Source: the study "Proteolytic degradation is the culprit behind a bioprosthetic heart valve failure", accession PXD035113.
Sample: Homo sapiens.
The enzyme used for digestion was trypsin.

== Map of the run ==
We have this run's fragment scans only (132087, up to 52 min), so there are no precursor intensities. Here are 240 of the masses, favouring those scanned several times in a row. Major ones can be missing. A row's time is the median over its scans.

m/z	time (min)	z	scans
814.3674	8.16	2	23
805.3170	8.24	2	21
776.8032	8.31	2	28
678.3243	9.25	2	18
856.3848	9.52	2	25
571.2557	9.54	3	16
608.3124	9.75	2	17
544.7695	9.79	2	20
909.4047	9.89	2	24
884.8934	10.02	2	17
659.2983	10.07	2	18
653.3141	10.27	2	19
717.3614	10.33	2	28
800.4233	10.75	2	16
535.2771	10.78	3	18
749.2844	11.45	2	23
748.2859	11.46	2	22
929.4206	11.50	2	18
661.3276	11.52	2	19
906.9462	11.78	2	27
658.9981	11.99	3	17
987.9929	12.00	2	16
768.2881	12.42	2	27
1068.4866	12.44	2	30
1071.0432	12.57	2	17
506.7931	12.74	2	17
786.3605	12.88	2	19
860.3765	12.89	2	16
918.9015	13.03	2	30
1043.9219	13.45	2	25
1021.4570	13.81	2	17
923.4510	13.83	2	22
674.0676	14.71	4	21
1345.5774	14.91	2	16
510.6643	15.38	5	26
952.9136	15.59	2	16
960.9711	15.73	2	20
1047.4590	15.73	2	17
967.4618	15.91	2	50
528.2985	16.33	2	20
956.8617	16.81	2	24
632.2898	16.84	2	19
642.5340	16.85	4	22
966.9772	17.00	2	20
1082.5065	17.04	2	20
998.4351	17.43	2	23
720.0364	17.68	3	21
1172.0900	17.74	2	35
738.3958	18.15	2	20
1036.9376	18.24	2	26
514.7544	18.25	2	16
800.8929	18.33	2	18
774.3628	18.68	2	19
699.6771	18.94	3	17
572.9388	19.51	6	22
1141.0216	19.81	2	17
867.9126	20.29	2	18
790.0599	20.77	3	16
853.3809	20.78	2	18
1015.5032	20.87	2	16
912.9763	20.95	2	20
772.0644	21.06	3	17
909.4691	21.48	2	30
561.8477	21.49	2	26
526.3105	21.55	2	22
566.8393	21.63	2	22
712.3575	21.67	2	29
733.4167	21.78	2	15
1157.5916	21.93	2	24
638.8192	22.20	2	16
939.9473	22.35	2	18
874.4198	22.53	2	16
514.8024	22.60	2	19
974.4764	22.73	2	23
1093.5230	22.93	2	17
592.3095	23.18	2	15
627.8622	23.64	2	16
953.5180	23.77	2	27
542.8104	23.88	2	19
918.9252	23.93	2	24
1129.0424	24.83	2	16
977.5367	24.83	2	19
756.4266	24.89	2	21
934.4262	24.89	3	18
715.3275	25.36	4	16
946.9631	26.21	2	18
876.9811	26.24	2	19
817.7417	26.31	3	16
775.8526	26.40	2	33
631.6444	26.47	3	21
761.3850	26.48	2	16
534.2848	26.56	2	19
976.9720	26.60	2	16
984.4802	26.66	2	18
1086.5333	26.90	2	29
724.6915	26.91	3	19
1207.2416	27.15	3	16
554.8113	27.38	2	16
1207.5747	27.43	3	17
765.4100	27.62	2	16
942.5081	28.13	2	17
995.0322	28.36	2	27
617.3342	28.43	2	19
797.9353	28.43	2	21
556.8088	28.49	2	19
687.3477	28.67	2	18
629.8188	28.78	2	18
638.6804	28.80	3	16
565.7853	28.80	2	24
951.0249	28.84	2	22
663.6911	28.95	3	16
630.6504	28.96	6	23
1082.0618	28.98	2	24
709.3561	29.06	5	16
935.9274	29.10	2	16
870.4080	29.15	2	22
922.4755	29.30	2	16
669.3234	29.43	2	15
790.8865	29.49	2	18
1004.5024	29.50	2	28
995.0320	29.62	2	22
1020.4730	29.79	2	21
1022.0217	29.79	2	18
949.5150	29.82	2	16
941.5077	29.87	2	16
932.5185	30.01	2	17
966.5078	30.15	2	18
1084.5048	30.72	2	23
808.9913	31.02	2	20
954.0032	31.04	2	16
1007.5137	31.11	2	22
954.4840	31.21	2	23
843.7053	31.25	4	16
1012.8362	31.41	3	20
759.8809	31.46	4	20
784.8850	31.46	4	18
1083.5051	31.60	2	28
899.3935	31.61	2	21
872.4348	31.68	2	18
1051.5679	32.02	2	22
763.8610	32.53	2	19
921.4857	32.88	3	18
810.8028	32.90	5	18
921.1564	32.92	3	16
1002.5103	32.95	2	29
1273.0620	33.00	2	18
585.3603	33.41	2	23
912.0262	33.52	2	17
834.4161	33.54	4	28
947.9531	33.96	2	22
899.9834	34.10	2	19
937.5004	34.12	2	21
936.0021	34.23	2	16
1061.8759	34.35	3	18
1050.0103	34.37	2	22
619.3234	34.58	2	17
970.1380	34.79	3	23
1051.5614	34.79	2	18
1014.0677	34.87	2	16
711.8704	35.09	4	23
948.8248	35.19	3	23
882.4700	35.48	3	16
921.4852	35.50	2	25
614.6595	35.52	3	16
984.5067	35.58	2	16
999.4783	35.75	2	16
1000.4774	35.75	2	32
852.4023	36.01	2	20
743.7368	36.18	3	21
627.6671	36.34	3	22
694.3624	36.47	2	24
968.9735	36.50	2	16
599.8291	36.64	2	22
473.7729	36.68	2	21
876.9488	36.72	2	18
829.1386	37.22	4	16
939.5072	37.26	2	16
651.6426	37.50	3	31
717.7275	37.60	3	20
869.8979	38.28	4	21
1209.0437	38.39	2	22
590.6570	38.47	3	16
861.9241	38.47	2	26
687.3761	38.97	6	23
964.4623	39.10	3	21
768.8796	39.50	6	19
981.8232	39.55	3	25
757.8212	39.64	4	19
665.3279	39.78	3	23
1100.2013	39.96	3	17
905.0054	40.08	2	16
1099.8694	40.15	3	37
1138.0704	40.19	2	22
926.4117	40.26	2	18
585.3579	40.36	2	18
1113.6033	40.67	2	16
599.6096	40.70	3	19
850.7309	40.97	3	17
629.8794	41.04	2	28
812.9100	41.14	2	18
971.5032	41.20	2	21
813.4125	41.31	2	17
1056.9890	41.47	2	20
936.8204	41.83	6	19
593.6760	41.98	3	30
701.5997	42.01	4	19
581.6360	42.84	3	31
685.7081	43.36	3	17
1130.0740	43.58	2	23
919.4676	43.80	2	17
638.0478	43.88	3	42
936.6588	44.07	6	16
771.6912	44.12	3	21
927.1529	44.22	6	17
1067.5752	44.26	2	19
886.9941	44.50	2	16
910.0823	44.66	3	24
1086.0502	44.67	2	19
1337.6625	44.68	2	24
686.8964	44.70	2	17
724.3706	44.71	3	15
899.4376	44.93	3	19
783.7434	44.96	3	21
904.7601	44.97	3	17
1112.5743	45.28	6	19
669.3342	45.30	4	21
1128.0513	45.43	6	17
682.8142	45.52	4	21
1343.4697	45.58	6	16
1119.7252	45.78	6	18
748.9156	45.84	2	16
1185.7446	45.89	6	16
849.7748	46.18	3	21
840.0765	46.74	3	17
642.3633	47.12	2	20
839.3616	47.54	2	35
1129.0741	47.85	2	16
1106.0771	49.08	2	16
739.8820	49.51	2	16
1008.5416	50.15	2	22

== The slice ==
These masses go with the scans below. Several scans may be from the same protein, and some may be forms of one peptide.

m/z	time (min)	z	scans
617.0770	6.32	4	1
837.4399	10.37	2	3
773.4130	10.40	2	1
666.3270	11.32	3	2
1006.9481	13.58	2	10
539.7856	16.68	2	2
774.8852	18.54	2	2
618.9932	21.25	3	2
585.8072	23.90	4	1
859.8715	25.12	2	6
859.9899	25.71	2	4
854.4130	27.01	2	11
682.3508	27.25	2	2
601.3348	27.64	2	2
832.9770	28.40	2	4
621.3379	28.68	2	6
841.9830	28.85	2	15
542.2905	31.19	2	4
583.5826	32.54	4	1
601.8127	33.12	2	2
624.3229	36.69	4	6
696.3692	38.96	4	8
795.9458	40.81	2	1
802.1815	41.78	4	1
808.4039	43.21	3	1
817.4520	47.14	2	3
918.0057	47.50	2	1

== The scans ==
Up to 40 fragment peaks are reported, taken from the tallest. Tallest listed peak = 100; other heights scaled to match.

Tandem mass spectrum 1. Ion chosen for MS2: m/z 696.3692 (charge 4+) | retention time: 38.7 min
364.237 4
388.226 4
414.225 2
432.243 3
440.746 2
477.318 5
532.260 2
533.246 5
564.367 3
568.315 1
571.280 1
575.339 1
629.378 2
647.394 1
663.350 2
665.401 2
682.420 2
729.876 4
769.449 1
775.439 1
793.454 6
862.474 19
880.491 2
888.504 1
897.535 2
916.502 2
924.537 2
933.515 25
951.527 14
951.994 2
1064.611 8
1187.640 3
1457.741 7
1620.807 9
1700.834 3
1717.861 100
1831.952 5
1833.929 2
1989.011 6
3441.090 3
Fragment matches:
364.237	b3
388.226	b7-H2O^2
432.243	b8-NH3^2
440.746	b8^2
477.318	b4
533.246	y4
647.394	b6-H2O
665.401	b6
729.876	y12^2
775.439	b7-H2O
793.454	b7
862.474	b8-H2O
880.491	b8
933.515	b9-H2O
951.527	b9
951.994	y16^2
1064.611	b10
1700.834	y14-H2O
1831.952	y15
Proposed sequence: IHLISTQSAIPYALRVELEDWN[Deamidated]GR (about even)
Protein: Fibrinogen gamma chain (FGG, P02679), if the peptide is right

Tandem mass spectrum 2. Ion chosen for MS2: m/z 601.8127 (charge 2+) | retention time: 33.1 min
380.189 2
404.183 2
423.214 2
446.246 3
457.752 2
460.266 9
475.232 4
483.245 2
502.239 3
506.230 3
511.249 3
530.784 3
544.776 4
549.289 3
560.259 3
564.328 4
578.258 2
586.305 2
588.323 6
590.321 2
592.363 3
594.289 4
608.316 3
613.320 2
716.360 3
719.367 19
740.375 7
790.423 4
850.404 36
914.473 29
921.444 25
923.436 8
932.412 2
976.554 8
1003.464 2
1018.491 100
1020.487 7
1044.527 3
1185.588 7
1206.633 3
Fragment matches:
460.266	y3
588.323	y4
719.367	y5
850.404	y6
921.444	y7
1018.491	y8
Proposed sequence: ALPAMMQWVR (almost certain)
Protein: PI-PLC X domain-containing protein 3 (PLCXD3, Q63HM9)

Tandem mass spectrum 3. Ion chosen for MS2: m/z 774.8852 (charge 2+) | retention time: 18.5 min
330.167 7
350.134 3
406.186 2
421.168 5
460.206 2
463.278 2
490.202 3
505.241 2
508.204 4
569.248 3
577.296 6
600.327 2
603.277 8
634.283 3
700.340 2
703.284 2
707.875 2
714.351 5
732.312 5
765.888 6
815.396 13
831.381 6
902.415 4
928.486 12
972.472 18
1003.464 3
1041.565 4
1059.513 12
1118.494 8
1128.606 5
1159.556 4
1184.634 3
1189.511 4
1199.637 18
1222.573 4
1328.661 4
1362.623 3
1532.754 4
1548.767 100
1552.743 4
Fragment matches:
350.134	b2
421.168	b3
490.202	b4-H2O
508.204	b4
577.296	y5
600.327	y11^2
603.277	b5-H2O
714.351	y6
765.888	precursor-H2O^2
815.396	y7
928.486	y8
972.472	b8
1041.565	y9
1128.606	y10
1199.637	y11
1328.661	y12
1548.767	precursor
Proposed sequence: [Carbamidomethyl]-YEASILTHDSSIR (more likely than not) / YE[Carbamidomethyl]ASILTHDSSIR (less likely)
Protein: Fibrinogen gamma chain (FGG, P02679)

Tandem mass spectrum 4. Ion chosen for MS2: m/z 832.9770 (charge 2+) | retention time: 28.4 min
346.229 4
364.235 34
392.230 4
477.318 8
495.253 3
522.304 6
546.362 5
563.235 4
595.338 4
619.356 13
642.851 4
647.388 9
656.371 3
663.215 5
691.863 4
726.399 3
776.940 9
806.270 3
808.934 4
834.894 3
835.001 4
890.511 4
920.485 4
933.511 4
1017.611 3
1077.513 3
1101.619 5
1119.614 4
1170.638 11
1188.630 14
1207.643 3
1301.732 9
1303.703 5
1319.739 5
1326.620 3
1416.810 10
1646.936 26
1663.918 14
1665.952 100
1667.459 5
Fragment matches:
364.235	b3
477.318	b4
522.304	y4
619.356	y5
642.851	y12-NH3^2
647.388	b6
890.511	y8
933.511	b9
1119.614	y10
1170.638	y11-H2O
1188.630	y11
1301.732	y12
Proposed sequence: IHLIS[Dehydrated]TQSAIPYALR (about even) / IHLIST[Dehydrated]QSAIPYALR (less likely)
Protein: Fibrinogen gamma chain (FGG, P02679)

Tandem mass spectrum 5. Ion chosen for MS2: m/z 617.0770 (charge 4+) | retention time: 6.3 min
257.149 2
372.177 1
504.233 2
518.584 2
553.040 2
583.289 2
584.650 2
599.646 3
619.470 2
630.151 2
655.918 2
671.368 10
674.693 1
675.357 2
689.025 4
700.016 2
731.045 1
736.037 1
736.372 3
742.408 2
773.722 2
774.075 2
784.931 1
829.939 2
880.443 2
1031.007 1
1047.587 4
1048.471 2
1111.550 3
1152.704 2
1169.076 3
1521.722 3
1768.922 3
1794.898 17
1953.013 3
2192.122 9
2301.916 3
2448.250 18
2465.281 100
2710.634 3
Fragment matches:
671.368	y6
736.037	b20^3
736.372	b20^3 M+1
773.722	b21^3
784.931	y15^2
880.443	b7-NH3
1031.007	b19-NH3^2
1169.076	y21^2
1794.898	b16
1953.013	y18
2192.122	y20-NH3
Proposed sequence: KQQQQQQQGHKAPAAHPEGQLK (highly likely)
Protein: Nucleobindin-1 (NUCB1, Q02818)

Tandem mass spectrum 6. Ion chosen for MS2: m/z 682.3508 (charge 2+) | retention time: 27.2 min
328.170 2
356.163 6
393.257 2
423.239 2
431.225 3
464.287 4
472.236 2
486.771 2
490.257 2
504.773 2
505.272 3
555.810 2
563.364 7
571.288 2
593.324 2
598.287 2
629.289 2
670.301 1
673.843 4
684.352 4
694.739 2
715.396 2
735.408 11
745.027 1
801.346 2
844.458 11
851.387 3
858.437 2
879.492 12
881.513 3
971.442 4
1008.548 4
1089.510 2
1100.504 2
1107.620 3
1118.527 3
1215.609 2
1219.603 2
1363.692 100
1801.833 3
Fragment matches:
393.257	y3
431.225	b4
563.364	y5
571.288	b6
673.843	precursor-NH3^2
801.346	b8
971.442	b10
1100.504	b11-H2O
1118.527	b11
1363.692	precursor
Proposed sequence: M[Oxidation]VLAT[Dehydrated]GDDLGFVK (less likely) / M[Oxidation]VLATGD[Dehydrated]DLGFVK (less likely) / M[Oxidation]VLATGDD[Dehydrated]LGFVK (less likely)
Protein: Echinoderm microtubule-associated protein-like 5 (EML5, Q05BV3), if the peptide is right

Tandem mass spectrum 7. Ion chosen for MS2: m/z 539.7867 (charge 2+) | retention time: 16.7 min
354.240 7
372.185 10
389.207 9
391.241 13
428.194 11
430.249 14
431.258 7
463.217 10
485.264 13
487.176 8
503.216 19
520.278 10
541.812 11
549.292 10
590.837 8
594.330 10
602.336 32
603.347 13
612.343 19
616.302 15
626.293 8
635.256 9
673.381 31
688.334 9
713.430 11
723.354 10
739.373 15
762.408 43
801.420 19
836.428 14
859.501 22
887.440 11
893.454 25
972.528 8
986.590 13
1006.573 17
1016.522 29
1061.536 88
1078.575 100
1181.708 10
Fragment matches:
391.241	y3
430.249	b3
520.278	y4
688.334	b5
762.408	y6
801.420	b6
893.454	y7
Proposed sequence: K[Carbamidomethyl]MLEEIMK (about even) / [Carbamidomethyl]-KMLEEIMK (less likely)
Protein: Fibrinogen gamma chain (FGG, P02679)

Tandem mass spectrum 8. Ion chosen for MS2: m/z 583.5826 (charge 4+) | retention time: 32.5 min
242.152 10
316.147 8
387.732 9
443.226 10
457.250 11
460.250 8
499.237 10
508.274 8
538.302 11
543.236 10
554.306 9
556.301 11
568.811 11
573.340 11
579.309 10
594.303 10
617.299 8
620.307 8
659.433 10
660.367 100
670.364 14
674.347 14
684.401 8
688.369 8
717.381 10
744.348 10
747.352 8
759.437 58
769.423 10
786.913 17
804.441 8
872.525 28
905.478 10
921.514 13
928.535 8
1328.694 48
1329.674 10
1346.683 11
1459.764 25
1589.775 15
Fragment matches:
316.147	a3
538.302	b10^2
660.367	y7
759.437	y8
872.525	y9
1459.764	b13
Proposed sequence: DDIISLALHPERVLVATGQVGK (about even)
Protein: Echinoderm microtubule-associated protein-like 5 (EML5, Q05BV3), if the peptide is right

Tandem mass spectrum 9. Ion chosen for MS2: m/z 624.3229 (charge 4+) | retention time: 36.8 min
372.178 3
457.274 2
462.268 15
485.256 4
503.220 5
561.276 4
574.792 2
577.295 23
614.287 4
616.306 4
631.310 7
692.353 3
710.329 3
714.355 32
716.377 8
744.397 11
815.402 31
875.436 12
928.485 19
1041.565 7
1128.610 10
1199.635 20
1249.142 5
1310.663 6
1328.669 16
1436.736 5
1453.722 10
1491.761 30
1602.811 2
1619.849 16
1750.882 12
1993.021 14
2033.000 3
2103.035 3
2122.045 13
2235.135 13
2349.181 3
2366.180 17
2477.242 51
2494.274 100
Fragment matches:
372.178	int. LEE
462.268	y4
503.220	int. MLEE
574.792	b9-H2O^2
577.295	y5
614.287	b5-NH3
631.310	b5
714.355	y6
744.397	b6
815.402	y7
875.436	b7
928.485	y8
1041.565	y9
1128.610	y10
1199.635	y11
1310.663	y12-H2O
1328.669	y12
1453.722	b12
1491.761	y13
1602.811	y14-NH3
1619.849	y14
1750.882	y15
1993.021	y17
2033.000	b17
2103.035	b18-NH3
2122.045	y18
2235.135	y19
2349.181	y20-NH3
2366.180	y20
2494.274	precursor
Proposed sequence: KMLEEIMKYEASILTHDSSIR (almost certain)
Protein: Fibrinogen gamma chain (FGG, P02679)

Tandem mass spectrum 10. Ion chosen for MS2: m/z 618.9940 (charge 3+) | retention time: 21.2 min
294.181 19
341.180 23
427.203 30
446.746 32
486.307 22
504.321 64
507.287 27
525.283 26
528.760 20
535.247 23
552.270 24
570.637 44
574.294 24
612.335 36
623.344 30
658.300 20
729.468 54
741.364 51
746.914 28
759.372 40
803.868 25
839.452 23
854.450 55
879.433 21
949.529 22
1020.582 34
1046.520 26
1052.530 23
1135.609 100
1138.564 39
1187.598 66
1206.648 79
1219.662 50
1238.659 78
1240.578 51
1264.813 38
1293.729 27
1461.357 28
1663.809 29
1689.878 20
Fragment matches:
294.181	y2
486.307	y4-H2O
504.321	y4
623.344	y11-H2O^2
729.468	y6
854.450	y15^2
1020.582	y9
1135.609	y10
1689.878	y15-H2O
Proposed sequence: FTN[Deamidated]DIKDAGYPKPIFK (more likely than not)
Protein: Proteoglycan 4 (PRG4, Q92954), if the peptide is right

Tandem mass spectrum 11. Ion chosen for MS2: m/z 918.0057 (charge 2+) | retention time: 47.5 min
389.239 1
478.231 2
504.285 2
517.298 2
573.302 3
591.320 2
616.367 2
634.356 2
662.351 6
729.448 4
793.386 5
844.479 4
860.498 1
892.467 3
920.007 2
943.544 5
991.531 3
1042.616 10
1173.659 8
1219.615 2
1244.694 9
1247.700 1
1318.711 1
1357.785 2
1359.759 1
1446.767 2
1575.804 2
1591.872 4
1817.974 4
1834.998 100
Fragment matches:
389.239	y3
478.231	b4
517.298	y4
573.302	b5-H2O
591.320	b5
616.367	y5
634.356	a6
662.351	b6
729.448	y6
793.386	b7
844.479	y7
860.498	y15^2
892.467	b8
943.544	y8
991.531	b9
1042.616	y9
1173.659	y10
1244.694	y11
1318.711	b12
1357.785	y12
1446.767	b13
1575.804	b14
1591.872	y14
1834.998	precursor
Proposed sequence: DKSFLAMVVDIVQELK (almost certain)
Protein: Pyridoxal kinase (PDXK, O00764)

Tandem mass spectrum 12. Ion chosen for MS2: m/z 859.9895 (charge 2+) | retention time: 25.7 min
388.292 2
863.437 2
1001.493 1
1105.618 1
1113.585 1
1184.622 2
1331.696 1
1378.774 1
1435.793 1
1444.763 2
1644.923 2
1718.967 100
Fragment matches:
388.292	y3
1184.622	b11
1331.696	b12
1444.763	b13
1718.967	precursor
Proposed sequence: ASQARLHYLSGFIKK (about even)
Protein: Androglobin (ADGB, Q8N7X0), if the peptide is right

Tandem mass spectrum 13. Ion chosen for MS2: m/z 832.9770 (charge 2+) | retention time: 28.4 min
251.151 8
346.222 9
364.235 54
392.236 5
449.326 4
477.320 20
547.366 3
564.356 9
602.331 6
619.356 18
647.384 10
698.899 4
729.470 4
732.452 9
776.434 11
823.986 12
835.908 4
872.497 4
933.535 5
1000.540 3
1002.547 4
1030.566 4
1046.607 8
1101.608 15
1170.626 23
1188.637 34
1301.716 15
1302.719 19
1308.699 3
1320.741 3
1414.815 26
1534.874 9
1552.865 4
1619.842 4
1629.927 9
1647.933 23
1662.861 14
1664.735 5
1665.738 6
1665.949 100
Fragment matches:
251.151	b2
346.222	b3-H2O
364.235	b3
449.326	a4
477.320	b4
564.356	b5
602.331	y5-NH3
619.356	y5
647.384	b6-H2O
698.899	y13-H2O^2
732.452	y6
776.434	y14^2
823.986	precursor-H2O^2
872.497	y8
1000.540	y9
1046.607	b10
1101.608	y10
1170.626	y11-H2O
1188.637	y11
1301.716	y12
1302.719	y12 M+1
1414.815	y13
Proposed sequence: IHLISTQS[Dehydrated]AIPYALR (more likely than not) / IHLIST[Dehydrated]QSAIPYALR (less likely)
Protein: Fibrinogen gamma chain (FGG, P02679)

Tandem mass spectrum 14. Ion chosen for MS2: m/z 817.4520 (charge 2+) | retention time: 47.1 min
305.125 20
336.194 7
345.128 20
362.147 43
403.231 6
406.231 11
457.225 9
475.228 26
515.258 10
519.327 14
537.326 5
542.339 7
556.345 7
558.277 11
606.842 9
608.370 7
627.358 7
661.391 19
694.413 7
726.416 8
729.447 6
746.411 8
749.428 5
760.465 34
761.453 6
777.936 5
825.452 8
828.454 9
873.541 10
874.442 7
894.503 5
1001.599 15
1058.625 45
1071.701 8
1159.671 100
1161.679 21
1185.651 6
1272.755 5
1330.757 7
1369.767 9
Fragment matches:
305.125	b3
362.147	b4
406.231	y4
457.225	b5-H2O
475.228	b5
661.391	y7
760.465	y8
873.541	y9
874.442	b9
1001.599	y10
1058.625	y11
1159.671	y12
1272.755	y13
1369.767	y15-NH3
Proposed sequence: [Carbamyl]-GFGGLTGQIVAALSTAK (highly likely)
Protein: Proteoglycan 4 (PRG4, Q92954)

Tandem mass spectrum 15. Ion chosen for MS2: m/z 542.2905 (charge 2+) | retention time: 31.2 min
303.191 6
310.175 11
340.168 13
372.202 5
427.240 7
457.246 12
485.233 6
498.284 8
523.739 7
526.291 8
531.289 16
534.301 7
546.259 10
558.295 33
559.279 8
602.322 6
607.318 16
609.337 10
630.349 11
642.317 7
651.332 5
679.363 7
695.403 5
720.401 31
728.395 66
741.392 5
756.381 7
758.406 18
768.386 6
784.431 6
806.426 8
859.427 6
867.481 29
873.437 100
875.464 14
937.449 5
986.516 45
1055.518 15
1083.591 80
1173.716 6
Fragment matches:
310.175	y2
457.246	y3
526.291	b5
558.295	y4
741.392	y6-NH3
756.381	b7-H2O
758.406	y6
873.437	y7
937.449	b8
986.516	y8
Proposed sequence: PLDTVTFYK (almost certain)
Protein: Endoplasmic reticulum resident protein 29 (ERP29, P30040)

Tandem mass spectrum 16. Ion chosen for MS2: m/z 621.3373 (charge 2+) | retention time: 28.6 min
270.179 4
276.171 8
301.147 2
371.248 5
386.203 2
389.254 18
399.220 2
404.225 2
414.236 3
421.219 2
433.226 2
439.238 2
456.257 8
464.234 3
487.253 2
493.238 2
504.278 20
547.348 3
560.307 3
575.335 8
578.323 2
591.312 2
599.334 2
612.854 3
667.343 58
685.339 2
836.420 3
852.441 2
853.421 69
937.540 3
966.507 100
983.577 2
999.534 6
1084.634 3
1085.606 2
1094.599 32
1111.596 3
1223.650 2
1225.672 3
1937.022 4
Fragment matches:
276.171	b2
371.248	b3-H2O
386.203	y3-NH3
389.254	b3
487.253	y4-NH3
504.278	y4
575.335	b4
667.343	y5
853.421	y6
966.507	y7
1094.599	y8
Proposed sequence: FKLWYTLDR (almost certain)
Protein: NADH-cytochrome b5 reductase 3 (CYB5R3, P00387)

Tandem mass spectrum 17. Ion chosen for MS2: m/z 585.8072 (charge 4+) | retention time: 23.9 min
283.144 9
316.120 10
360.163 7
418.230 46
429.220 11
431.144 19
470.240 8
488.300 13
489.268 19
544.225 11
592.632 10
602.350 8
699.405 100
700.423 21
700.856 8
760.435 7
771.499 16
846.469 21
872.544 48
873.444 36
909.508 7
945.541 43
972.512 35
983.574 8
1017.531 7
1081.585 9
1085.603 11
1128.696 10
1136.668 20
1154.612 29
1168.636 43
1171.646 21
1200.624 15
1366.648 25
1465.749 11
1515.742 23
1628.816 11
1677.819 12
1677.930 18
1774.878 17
Fragment matches:
760.435	b8
1017.531	y8
1154.612	y9
1465.749	b15
1628.816	b16
1677.819	y14
1774.878	y15
Proposed sequence: QLGLPGPPDVPDHAAYHPFRR (highly likely)
Protein: Inter-alpha-trypsin inhibitor heavy chain H4 (ITIH4, Q14624)

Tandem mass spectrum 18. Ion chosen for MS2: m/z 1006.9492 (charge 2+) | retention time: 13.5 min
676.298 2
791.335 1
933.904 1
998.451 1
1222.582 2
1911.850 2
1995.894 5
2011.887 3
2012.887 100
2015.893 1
Fragment matches:
676.298	b6
791.335	b7
933.904	b17^2
998.451	precursor-NH3^2
1222.582	y11
2012.887	precursor
Proposed sequence: C[Carbamidomethyl]HAGHLN[Deamidated]GVYYQGGTYSK (about even)
Protein: Fibrinogen gamma chain (FGG, P02679), if the peptide is right

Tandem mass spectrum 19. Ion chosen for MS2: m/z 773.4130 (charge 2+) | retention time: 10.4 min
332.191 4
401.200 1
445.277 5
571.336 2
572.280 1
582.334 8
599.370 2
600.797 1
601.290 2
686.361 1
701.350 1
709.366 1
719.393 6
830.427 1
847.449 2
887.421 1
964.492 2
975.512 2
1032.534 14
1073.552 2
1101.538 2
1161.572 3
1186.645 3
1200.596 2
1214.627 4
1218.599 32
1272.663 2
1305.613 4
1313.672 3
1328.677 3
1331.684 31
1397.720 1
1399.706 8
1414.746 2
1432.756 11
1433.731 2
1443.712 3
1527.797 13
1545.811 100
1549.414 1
Fragment matches:
332.191	y4
401.200	int. TIGE
445.277	y5
572.280	y11-H2O^2
582.334	y6
600.797	y12-H2O^2
601.290	y12-NH3^2
719.393	y7
830.427	y8-NH3
847.449	y8
964.492	b9
975.512	y9
1032.534	y10
1073.552	a10
1101.538	b10
1161.572	y11
1200.596	y12-H2O
1214.627	b11
1218.599	y12
1313.672	y13-H2O
1328.677	b13
1331.684	y13
1399.706	b14
1545.811	precursor
Proposed sequence: LTIGEGQQHHLGGAK (almost certain)
Protein: Fibrinogen gamma chain (FGG, P02679)

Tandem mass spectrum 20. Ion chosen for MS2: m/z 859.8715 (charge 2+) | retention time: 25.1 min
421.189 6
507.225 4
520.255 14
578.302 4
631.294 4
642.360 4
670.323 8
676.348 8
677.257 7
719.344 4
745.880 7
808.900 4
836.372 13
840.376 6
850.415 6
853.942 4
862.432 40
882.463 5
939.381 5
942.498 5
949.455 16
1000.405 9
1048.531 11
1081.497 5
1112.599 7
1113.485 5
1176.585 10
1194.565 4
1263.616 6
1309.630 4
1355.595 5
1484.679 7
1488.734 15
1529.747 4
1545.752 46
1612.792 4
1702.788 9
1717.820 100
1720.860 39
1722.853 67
Fragment matches:
719.344	b7
840.376	y7
1000.405	y8
1113.485	y9
1355.595	y12
Proposed sequence: AYEGGQLC[Carbamidomethyl]AMC[Carbamidomethyl]FSPK (highly likely)
Protein: Matrix-remodeling-associated protein 5 (MXRA5, Q9NR99)
Likely interfering peptide: TAGPQSQVLC[Carbamidomethyl]GVVMDR (2+, m/z 859.42): y3 421.189, y4 520.255, y6 676.348, y7 836.372, y8 949.455, y9 1048.531, y10 1176.585, y11 1263.616, y13 1488.734, y14 1545.752

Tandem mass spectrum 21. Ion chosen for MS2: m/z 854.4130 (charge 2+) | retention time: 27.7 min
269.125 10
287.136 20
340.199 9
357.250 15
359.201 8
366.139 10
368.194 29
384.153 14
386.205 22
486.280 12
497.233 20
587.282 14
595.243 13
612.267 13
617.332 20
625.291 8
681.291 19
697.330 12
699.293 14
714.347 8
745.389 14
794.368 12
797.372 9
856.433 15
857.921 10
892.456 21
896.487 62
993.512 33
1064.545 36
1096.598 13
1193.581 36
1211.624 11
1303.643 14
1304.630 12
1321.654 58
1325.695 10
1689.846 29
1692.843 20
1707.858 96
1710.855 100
Fragment matches:
269.125	b3-H2O
287.136	b3
357.250	y3
368.194	b4-H2O
386.205	b4
497.233	b5-NH3
617.332	y5
625.291	b6-H2O
714.347	b7
745.389	y6
797.372	b8-H2O
892.456	y7
993.512	y8
1064.545	y9
1193.581	y10
1303.643	y11-H2O
1304.630	y11-NH3
1321.654	y11
Proposed sequence: ANTVQEATFQMELPK picked at isotope +1 (highly likely)
Protein: Inter-alpha-trypsin inhibitor heavy chain H4 (ITIH4, Q14624)

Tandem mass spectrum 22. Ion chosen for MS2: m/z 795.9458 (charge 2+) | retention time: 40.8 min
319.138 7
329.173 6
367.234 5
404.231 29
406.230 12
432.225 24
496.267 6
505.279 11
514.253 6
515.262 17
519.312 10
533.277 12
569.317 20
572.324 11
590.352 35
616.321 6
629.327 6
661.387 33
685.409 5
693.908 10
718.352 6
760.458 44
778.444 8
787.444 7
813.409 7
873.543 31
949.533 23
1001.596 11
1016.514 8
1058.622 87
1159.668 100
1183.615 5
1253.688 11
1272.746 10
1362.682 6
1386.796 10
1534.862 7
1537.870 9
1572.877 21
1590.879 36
Relative to scan 14, the neutral mass is about 43.01 Da lighter. Recurring here: that scan's y4, y7, y8, y9, y10, y11, y12 and y13. Shifted by that mass: that scan's b4 to 319.138, b5 to 432.225.
Fragment matches:
319.138	b4
404.231	a5
406.230	y4
432.225	b5
505.279	a6
515.262	b6-H2O
519.312	y5
533.277	b6
590.352	y6
661.387	y7
693.908	y15^2
718.352	b8
760.458	y8
873.543	y9
1001.596	y10
1058.622	y11
1159.668	y12
1272.746	y13
1386.796	y15
1590.879	precursor
Proposed sequence: GFGGLTGQIVAALSTAK (almost certain)
Protein: Proteoglycan 4 (PRG4, Q92954)

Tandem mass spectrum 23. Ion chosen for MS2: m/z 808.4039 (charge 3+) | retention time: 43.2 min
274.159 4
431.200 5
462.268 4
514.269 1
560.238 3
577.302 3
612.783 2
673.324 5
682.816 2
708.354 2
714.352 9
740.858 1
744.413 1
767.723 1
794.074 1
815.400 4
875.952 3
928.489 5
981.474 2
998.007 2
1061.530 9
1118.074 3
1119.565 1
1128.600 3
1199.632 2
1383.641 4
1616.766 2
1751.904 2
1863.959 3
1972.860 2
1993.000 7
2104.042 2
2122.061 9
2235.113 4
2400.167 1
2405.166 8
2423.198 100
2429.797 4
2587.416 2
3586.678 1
Against scan 9, this peptide measures about 71.07 Da lighter. The peaks in common include scan 9's y6, y7, y8, y10, y11, y17, y18 and y19. Shifted by that mass: scan 9's b5 to 560.238 (b4 here), b6 to 673.324 (b5 here).
Fragment matches:
274.159	a2
431.200	b3
462.268	y4
560.238	b4
577.302	y5
612.783	b9^2
673.324	b5
682.816	b11-H2O^2
714.352	y6
815.400	y7
875.952	y15^2
928.489	y8
981.474	b16^2
1061.530	y18^2
1118.074	y19^2
1128.600	y10
1199.632	y11
1863.959	y16
1993.000	y17
2104.042	y18-H2O
2122.061	y18
2235.113	y19
2423.198	precursor
Proposed sequence: [Carbamidomethyl]-MLEEIMKYEASILTHDSSIR (highly likely) / M[Carbamidomethyl]LEEIMKYEASILTHDSSIR (less likely)
Protein: Fibrinogen gamma chain (FGG, P02679)

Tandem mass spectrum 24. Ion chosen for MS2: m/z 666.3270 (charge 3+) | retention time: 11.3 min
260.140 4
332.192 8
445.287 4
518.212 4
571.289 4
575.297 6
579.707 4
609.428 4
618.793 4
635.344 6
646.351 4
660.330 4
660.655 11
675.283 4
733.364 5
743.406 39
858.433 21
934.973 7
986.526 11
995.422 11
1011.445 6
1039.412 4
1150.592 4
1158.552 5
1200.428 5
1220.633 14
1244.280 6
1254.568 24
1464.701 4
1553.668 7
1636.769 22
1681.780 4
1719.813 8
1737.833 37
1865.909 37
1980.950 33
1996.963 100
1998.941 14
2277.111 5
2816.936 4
Fragment matches:
260.140	b2
332.192	y3
575.297	y10^2
646.351	y6
660.330	precursor-H2O^3
660.655	precursor-NH3^3
743.406	y7
858.433	y8
986.526	y9
1011.445	b9
1220.633	y11
1254.568	b11
1464.701	y13
1636.769	y15
1719.813	y16-H2O
1737.833	y16
1865.909	y17
1996.963	precursor
Proposed sequence: MKTATDEAYKDPSNLQGK (almost certain)
Protein: Spectrin alpha chain, non-erythrocytic 1 (SPTAN1, Q13813)

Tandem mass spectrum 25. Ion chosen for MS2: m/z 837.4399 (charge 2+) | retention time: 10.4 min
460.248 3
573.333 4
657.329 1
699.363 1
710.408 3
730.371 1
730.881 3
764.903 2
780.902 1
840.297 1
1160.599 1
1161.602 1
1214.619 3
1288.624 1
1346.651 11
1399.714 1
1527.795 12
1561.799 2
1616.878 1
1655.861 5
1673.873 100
Relative to scan 19, this peptide measures about 128.05 Da heavier. Shared peaks include scan 19's b11 and b14. Moved by the same mass: that scan's y4 to 460.248 (y5 here), y5 to 573.333 (y6 here), y10 to 1160.599 (y11 here), y12 to 1346.651 (y13 here).
Fragment matches:
460.248	y5
573.333	y6
699.363	b7
730.371	y14^2
780.902	y15^2
1160.599	y11
1161.602	y11 M+1
1214.619	b11
1346.651	y13
1399.714	b14
1527.795	b15
1673.873	precursor
Proposed sequence: LTIGEGQQHHLGGAKQ (almost certain)
Protein: Fibrinogen gamma chain (FGG, P02679)

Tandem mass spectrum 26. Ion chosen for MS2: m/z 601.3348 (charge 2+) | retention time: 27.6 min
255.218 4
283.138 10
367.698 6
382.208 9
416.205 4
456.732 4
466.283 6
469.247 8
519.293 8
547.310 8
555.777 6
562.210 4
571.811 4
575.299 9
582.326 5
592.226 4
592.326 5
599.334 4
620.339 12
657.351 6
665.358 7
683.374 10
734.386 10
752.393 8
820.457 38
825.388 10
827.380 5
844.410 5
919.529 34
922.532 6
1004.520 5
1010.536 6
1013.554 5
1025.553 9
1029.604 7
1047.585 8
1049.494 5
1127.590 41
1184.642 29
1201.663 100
Fragment matches:
519.293	y4
582.326	b7
592.326	precursor-H2O^2
620.339	y5
665.358	b8-H2O
683.374	b8
825.388	b9-H2O
1201.663	precursor
Proposed sequence: LPSGVGATC[Carbamidomethyl]VLK (about even)
Protein: ATP-binding cassette sub-family A member 2 (ABCA2, Q9BZC7), if the peptide is right

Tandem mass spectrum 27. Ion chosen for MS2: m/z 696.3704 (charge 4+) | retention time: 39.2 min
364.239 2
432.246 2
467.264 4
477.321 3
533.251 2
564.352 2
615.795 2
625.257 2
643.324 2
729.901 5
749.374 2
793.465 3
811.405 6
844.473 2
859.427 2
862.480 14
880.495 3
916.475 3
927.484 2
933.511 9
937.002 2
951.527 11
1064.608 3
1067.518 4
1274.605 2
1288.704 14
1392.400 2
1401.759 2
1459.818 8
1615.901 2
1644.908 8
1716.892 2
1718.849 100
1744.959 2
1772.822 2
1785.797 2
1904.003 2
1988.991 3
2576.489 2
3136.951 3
Fragment matches:
364.239	b3
467.264	b9-H2O^2
477.321	b4
533.251	y4
564.352	b5
793.465	b7
811.405	y13^2
862.480	b8-H2O
880.495	b8
916.475	y15^2
933.511	b9-H2O
951.527	b9
1064.608	b10
1274.605	y10
1718.849	y14
Proposed sequence: IHLISTQSAIPYALRVELEDWN[Deamidated]GR (about even)
Protein: Fibrinogen gamma chain (FGG, P02679), if the peptide is right

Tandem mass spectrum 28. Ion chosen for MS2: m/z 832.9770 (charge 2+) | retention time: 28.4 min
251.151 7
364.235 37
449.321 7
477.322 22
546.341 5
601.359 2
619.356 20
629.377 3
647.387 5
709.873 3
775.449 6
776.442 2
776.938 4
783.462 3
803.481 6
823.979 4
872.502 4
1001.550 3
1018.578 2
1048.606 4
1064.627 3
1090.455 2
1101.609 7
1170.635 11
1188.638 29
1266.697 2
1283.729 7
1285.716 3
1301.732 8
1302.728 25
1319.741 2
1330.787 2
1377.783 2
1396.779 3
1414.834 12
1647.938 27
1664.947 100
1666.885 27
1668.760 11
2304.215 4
Fragment matches:
251.151	b2
364.235	b3
477.322	b4
546.341	b5-H2O
619.356	y5
629.377	b6-H2O
647.387	b6
775.449	b7
776.442	y14^2
776.938	y14^2 M+1
803.481	y7
823.979	precursor-H2O^2
872.502	y8-H2O
1001.550	y9-NH3
1018.578	y9
1101.609	y10
1170.635	y11-H2O
1188.638	y11
1283.729	y12-H2O
1301.732	y12
1396.779	y13-H2O
1664.947	precursor
Proposed sequence: IHLIST[Dehydrated]QSAIPYALR (highly likely) / IHLIS[Dehydrated]TQSAIPYALR (less likely)
Protein: Fibrinogen gamma chain (FGG, P02679)

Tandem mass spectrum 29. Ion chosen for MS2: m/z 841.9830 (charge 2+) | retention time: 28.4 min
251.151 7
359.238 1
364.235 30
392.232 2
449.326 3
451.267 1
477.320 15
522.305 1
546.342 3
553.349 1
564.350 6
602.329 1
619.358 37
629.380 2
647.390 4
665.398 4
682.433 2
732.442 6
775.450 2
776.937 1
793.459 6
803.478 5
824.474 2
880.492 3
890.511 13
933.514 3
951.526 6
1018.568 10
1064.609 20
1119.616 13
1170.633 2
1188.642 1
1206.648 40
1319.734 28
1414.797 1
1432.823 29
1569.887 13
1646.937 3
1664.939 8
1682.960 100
Against scan 28, the neutral mass is about 18.01 Da heavier. Shared peaks include scan 28's b2, b3, b4, y5, y7 and y9. Moved by the same mass: that scan's b6 to 665.398, b7 to 793.459, y10 to 1119.616, y11 to 1206.648, y12 to 1319.734.
Fragment matches:
251.151	b2
359.238	y3
364.235	b3
449.326	a4
451.267	int. HLIS
477.320	b4
522.305	y4
546.342	b5-H2O
564.350	b5
602.329	y5-NH3
619.358	y5
647.390	b6-H2O
665.398	b6
732.442	y6
775.450	b7-H2O
776.937	y14-NH3^2
793.459	b7
803.478	y7
880.492	b8
890.511	y8
933.514	b9-H2O
951.526	b9
1018.568	y9
1064.609	b10
1119.616	y10
1188.642	y11-H2O
1206.648	y11
1319.734	y12
1414.797	y13-H2O
1432.823	y13
1569.887	y14
1682.960	precursor
Proposed sequence: IHLISTQSAIPYALR (almost certain)
Protein: Fibrinogen gamma chain (FGG, P02679)

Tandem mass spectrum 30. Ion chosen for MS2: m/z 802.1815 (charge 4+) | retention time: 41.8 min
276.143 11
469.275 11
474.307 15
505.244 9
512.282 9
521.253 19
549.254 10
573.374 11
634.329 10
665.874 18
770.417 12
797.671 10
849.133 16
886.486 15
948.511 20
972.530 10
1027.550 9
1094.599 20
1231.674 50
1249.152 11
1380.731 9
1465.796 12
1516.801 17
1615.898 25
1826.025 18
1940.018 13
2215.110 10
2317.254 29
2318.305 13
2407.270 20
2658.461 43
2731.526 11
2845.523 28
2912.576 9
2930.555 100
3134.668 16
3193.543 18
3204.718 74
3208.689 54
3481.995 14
Fragment matches:
474.307	y4
512.282	y9^2
521.253	a5
549.254	b5
573.374	y5
665.874	y12^2
797.671	precursor-H2O^4
886.486	y23^3
948.511	y24^3
1094.599	y10
1231.674	y11
1465.796	b26^2
1516.801	y13
1615.898	y14
1826.025	y16
1940.018	y17
2912.576	b26-H2O
2930.555	b26
3134.668	y27
Proposed sequence: AGFSWIEVTFKNPLVWVHASPEHVVVTR (almost certain)
Protein: Inter-alpha-trypsin inhibitor heavy chain H4 (ITIH4, Q14624)

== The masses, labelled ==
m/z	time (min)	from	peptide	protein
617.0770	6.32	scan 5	KQQQQQQQGHKAPAAHPEGQLK	NUCB1
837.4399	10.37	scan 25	LTIGEGQQHHLGGAKQ	FGG
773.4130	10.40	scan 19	LTIGEGQQHHLGGAK	FGG
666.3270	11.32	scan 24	MKTATDEAYKDPSNLQGK	SPTAN1
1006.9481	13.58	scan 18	C[Carbamidomethyl]HAGHLN[Deamidated]GVYYQGGTYSK (uncertain)	FGG, if the peptide is right
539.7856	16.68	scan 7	K[Carbamidomethyl]MLEEIMK (site uncertain)	FGG
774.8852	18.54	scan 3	[Carbamidomethyl]-YEASILTHDSSIR (site uncertain)	FGG
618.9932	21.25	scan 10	FTN[Deamidated]DIKDAGYPKPIFK (uncertain)	PRG4, if the peptide is right
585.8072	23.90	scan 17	QLGLPGPPDVPDHAAYHPFRR	ITIH4
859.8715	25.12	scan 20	AYEGGQLC[Carbamidomethyl]AMC[Carbamidomethyl]FSPK	MXRA5
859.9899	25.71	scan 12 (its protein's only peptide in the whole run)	ASQARLHYLSGFIKK (uncertain)	ADGB, if the peptide is right (rests on one peptide)
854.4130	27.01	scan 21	ANTVQEATFQMELPK picked at isotope +1	ITIH4
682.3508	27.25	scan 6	M[Oxidation]VLAT[Dehydrated]GDDLGFVK (only a guess)	EML5, if the peptide is right
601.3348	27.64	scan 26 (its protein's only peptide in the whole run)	LPSGVGATC[Carbamidomethyl]VLK (only a guess)	ABCA2, if the peptide is right (rests on one peptide)
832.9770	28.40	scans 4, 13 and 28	IHLIST[Dehydrated]QSAIPYALR (site uncertain)	FGG
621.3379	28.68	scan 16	FKLWYTLDR	CYB5R3
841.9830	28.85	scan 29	IHLISTQSAIPYALR	FGG
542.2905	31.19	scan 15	PLDTVTFYK	ERP29
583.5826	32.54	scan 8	DDIISLALHPERVLVATGQVGK (uncertain)	EML5, if the peptide is right
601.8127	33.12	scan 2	ALPAMMQWVR	PLCXD3
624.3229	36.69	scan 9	KMLEEIMKYEASILTHDSSIR	FGG
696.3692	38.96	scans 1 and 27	IHLISTQSAIPYALRVELEDWN[Deamidated]GR (only a guess)	FGG, if the peptide is right
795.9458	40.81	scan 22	GFGGLTGQIVAALSTAK	PRG4
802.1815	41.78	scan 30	AGFSWIEVTFKNPLVWVHASPEHVVVTR	ITIH4
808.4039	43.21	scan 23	[Carbamidomethyl]-MLEEIMKYEASILTHDSSIR (site uncertain)	FGG
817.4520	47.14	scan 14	[Carbamyl]-GFGGLTGQIVAALSTAK	PRG4
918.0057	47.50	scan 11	DKSFLAMVVDIVQELK	PDXK

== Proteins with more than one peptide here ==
- Scans 3, 4, 7, 9, 13, 19, 23, 25, 28 and 29: 7 peptides of Fibrinogen gamma chain (FGG, P02679). These scans cover residues 114-134, 259-273 and 418-433 of its 453 residues. Scans 1, 18 and 27 may belong here too.
- Scans 17, 21 and 30: 3 peptides of Inter-alpha-trypsin inhibitor heavy chain H4 (ITIH4, Q14624). These scans cover residues 61-75, 669-689 and 778-805 of its 930 residues.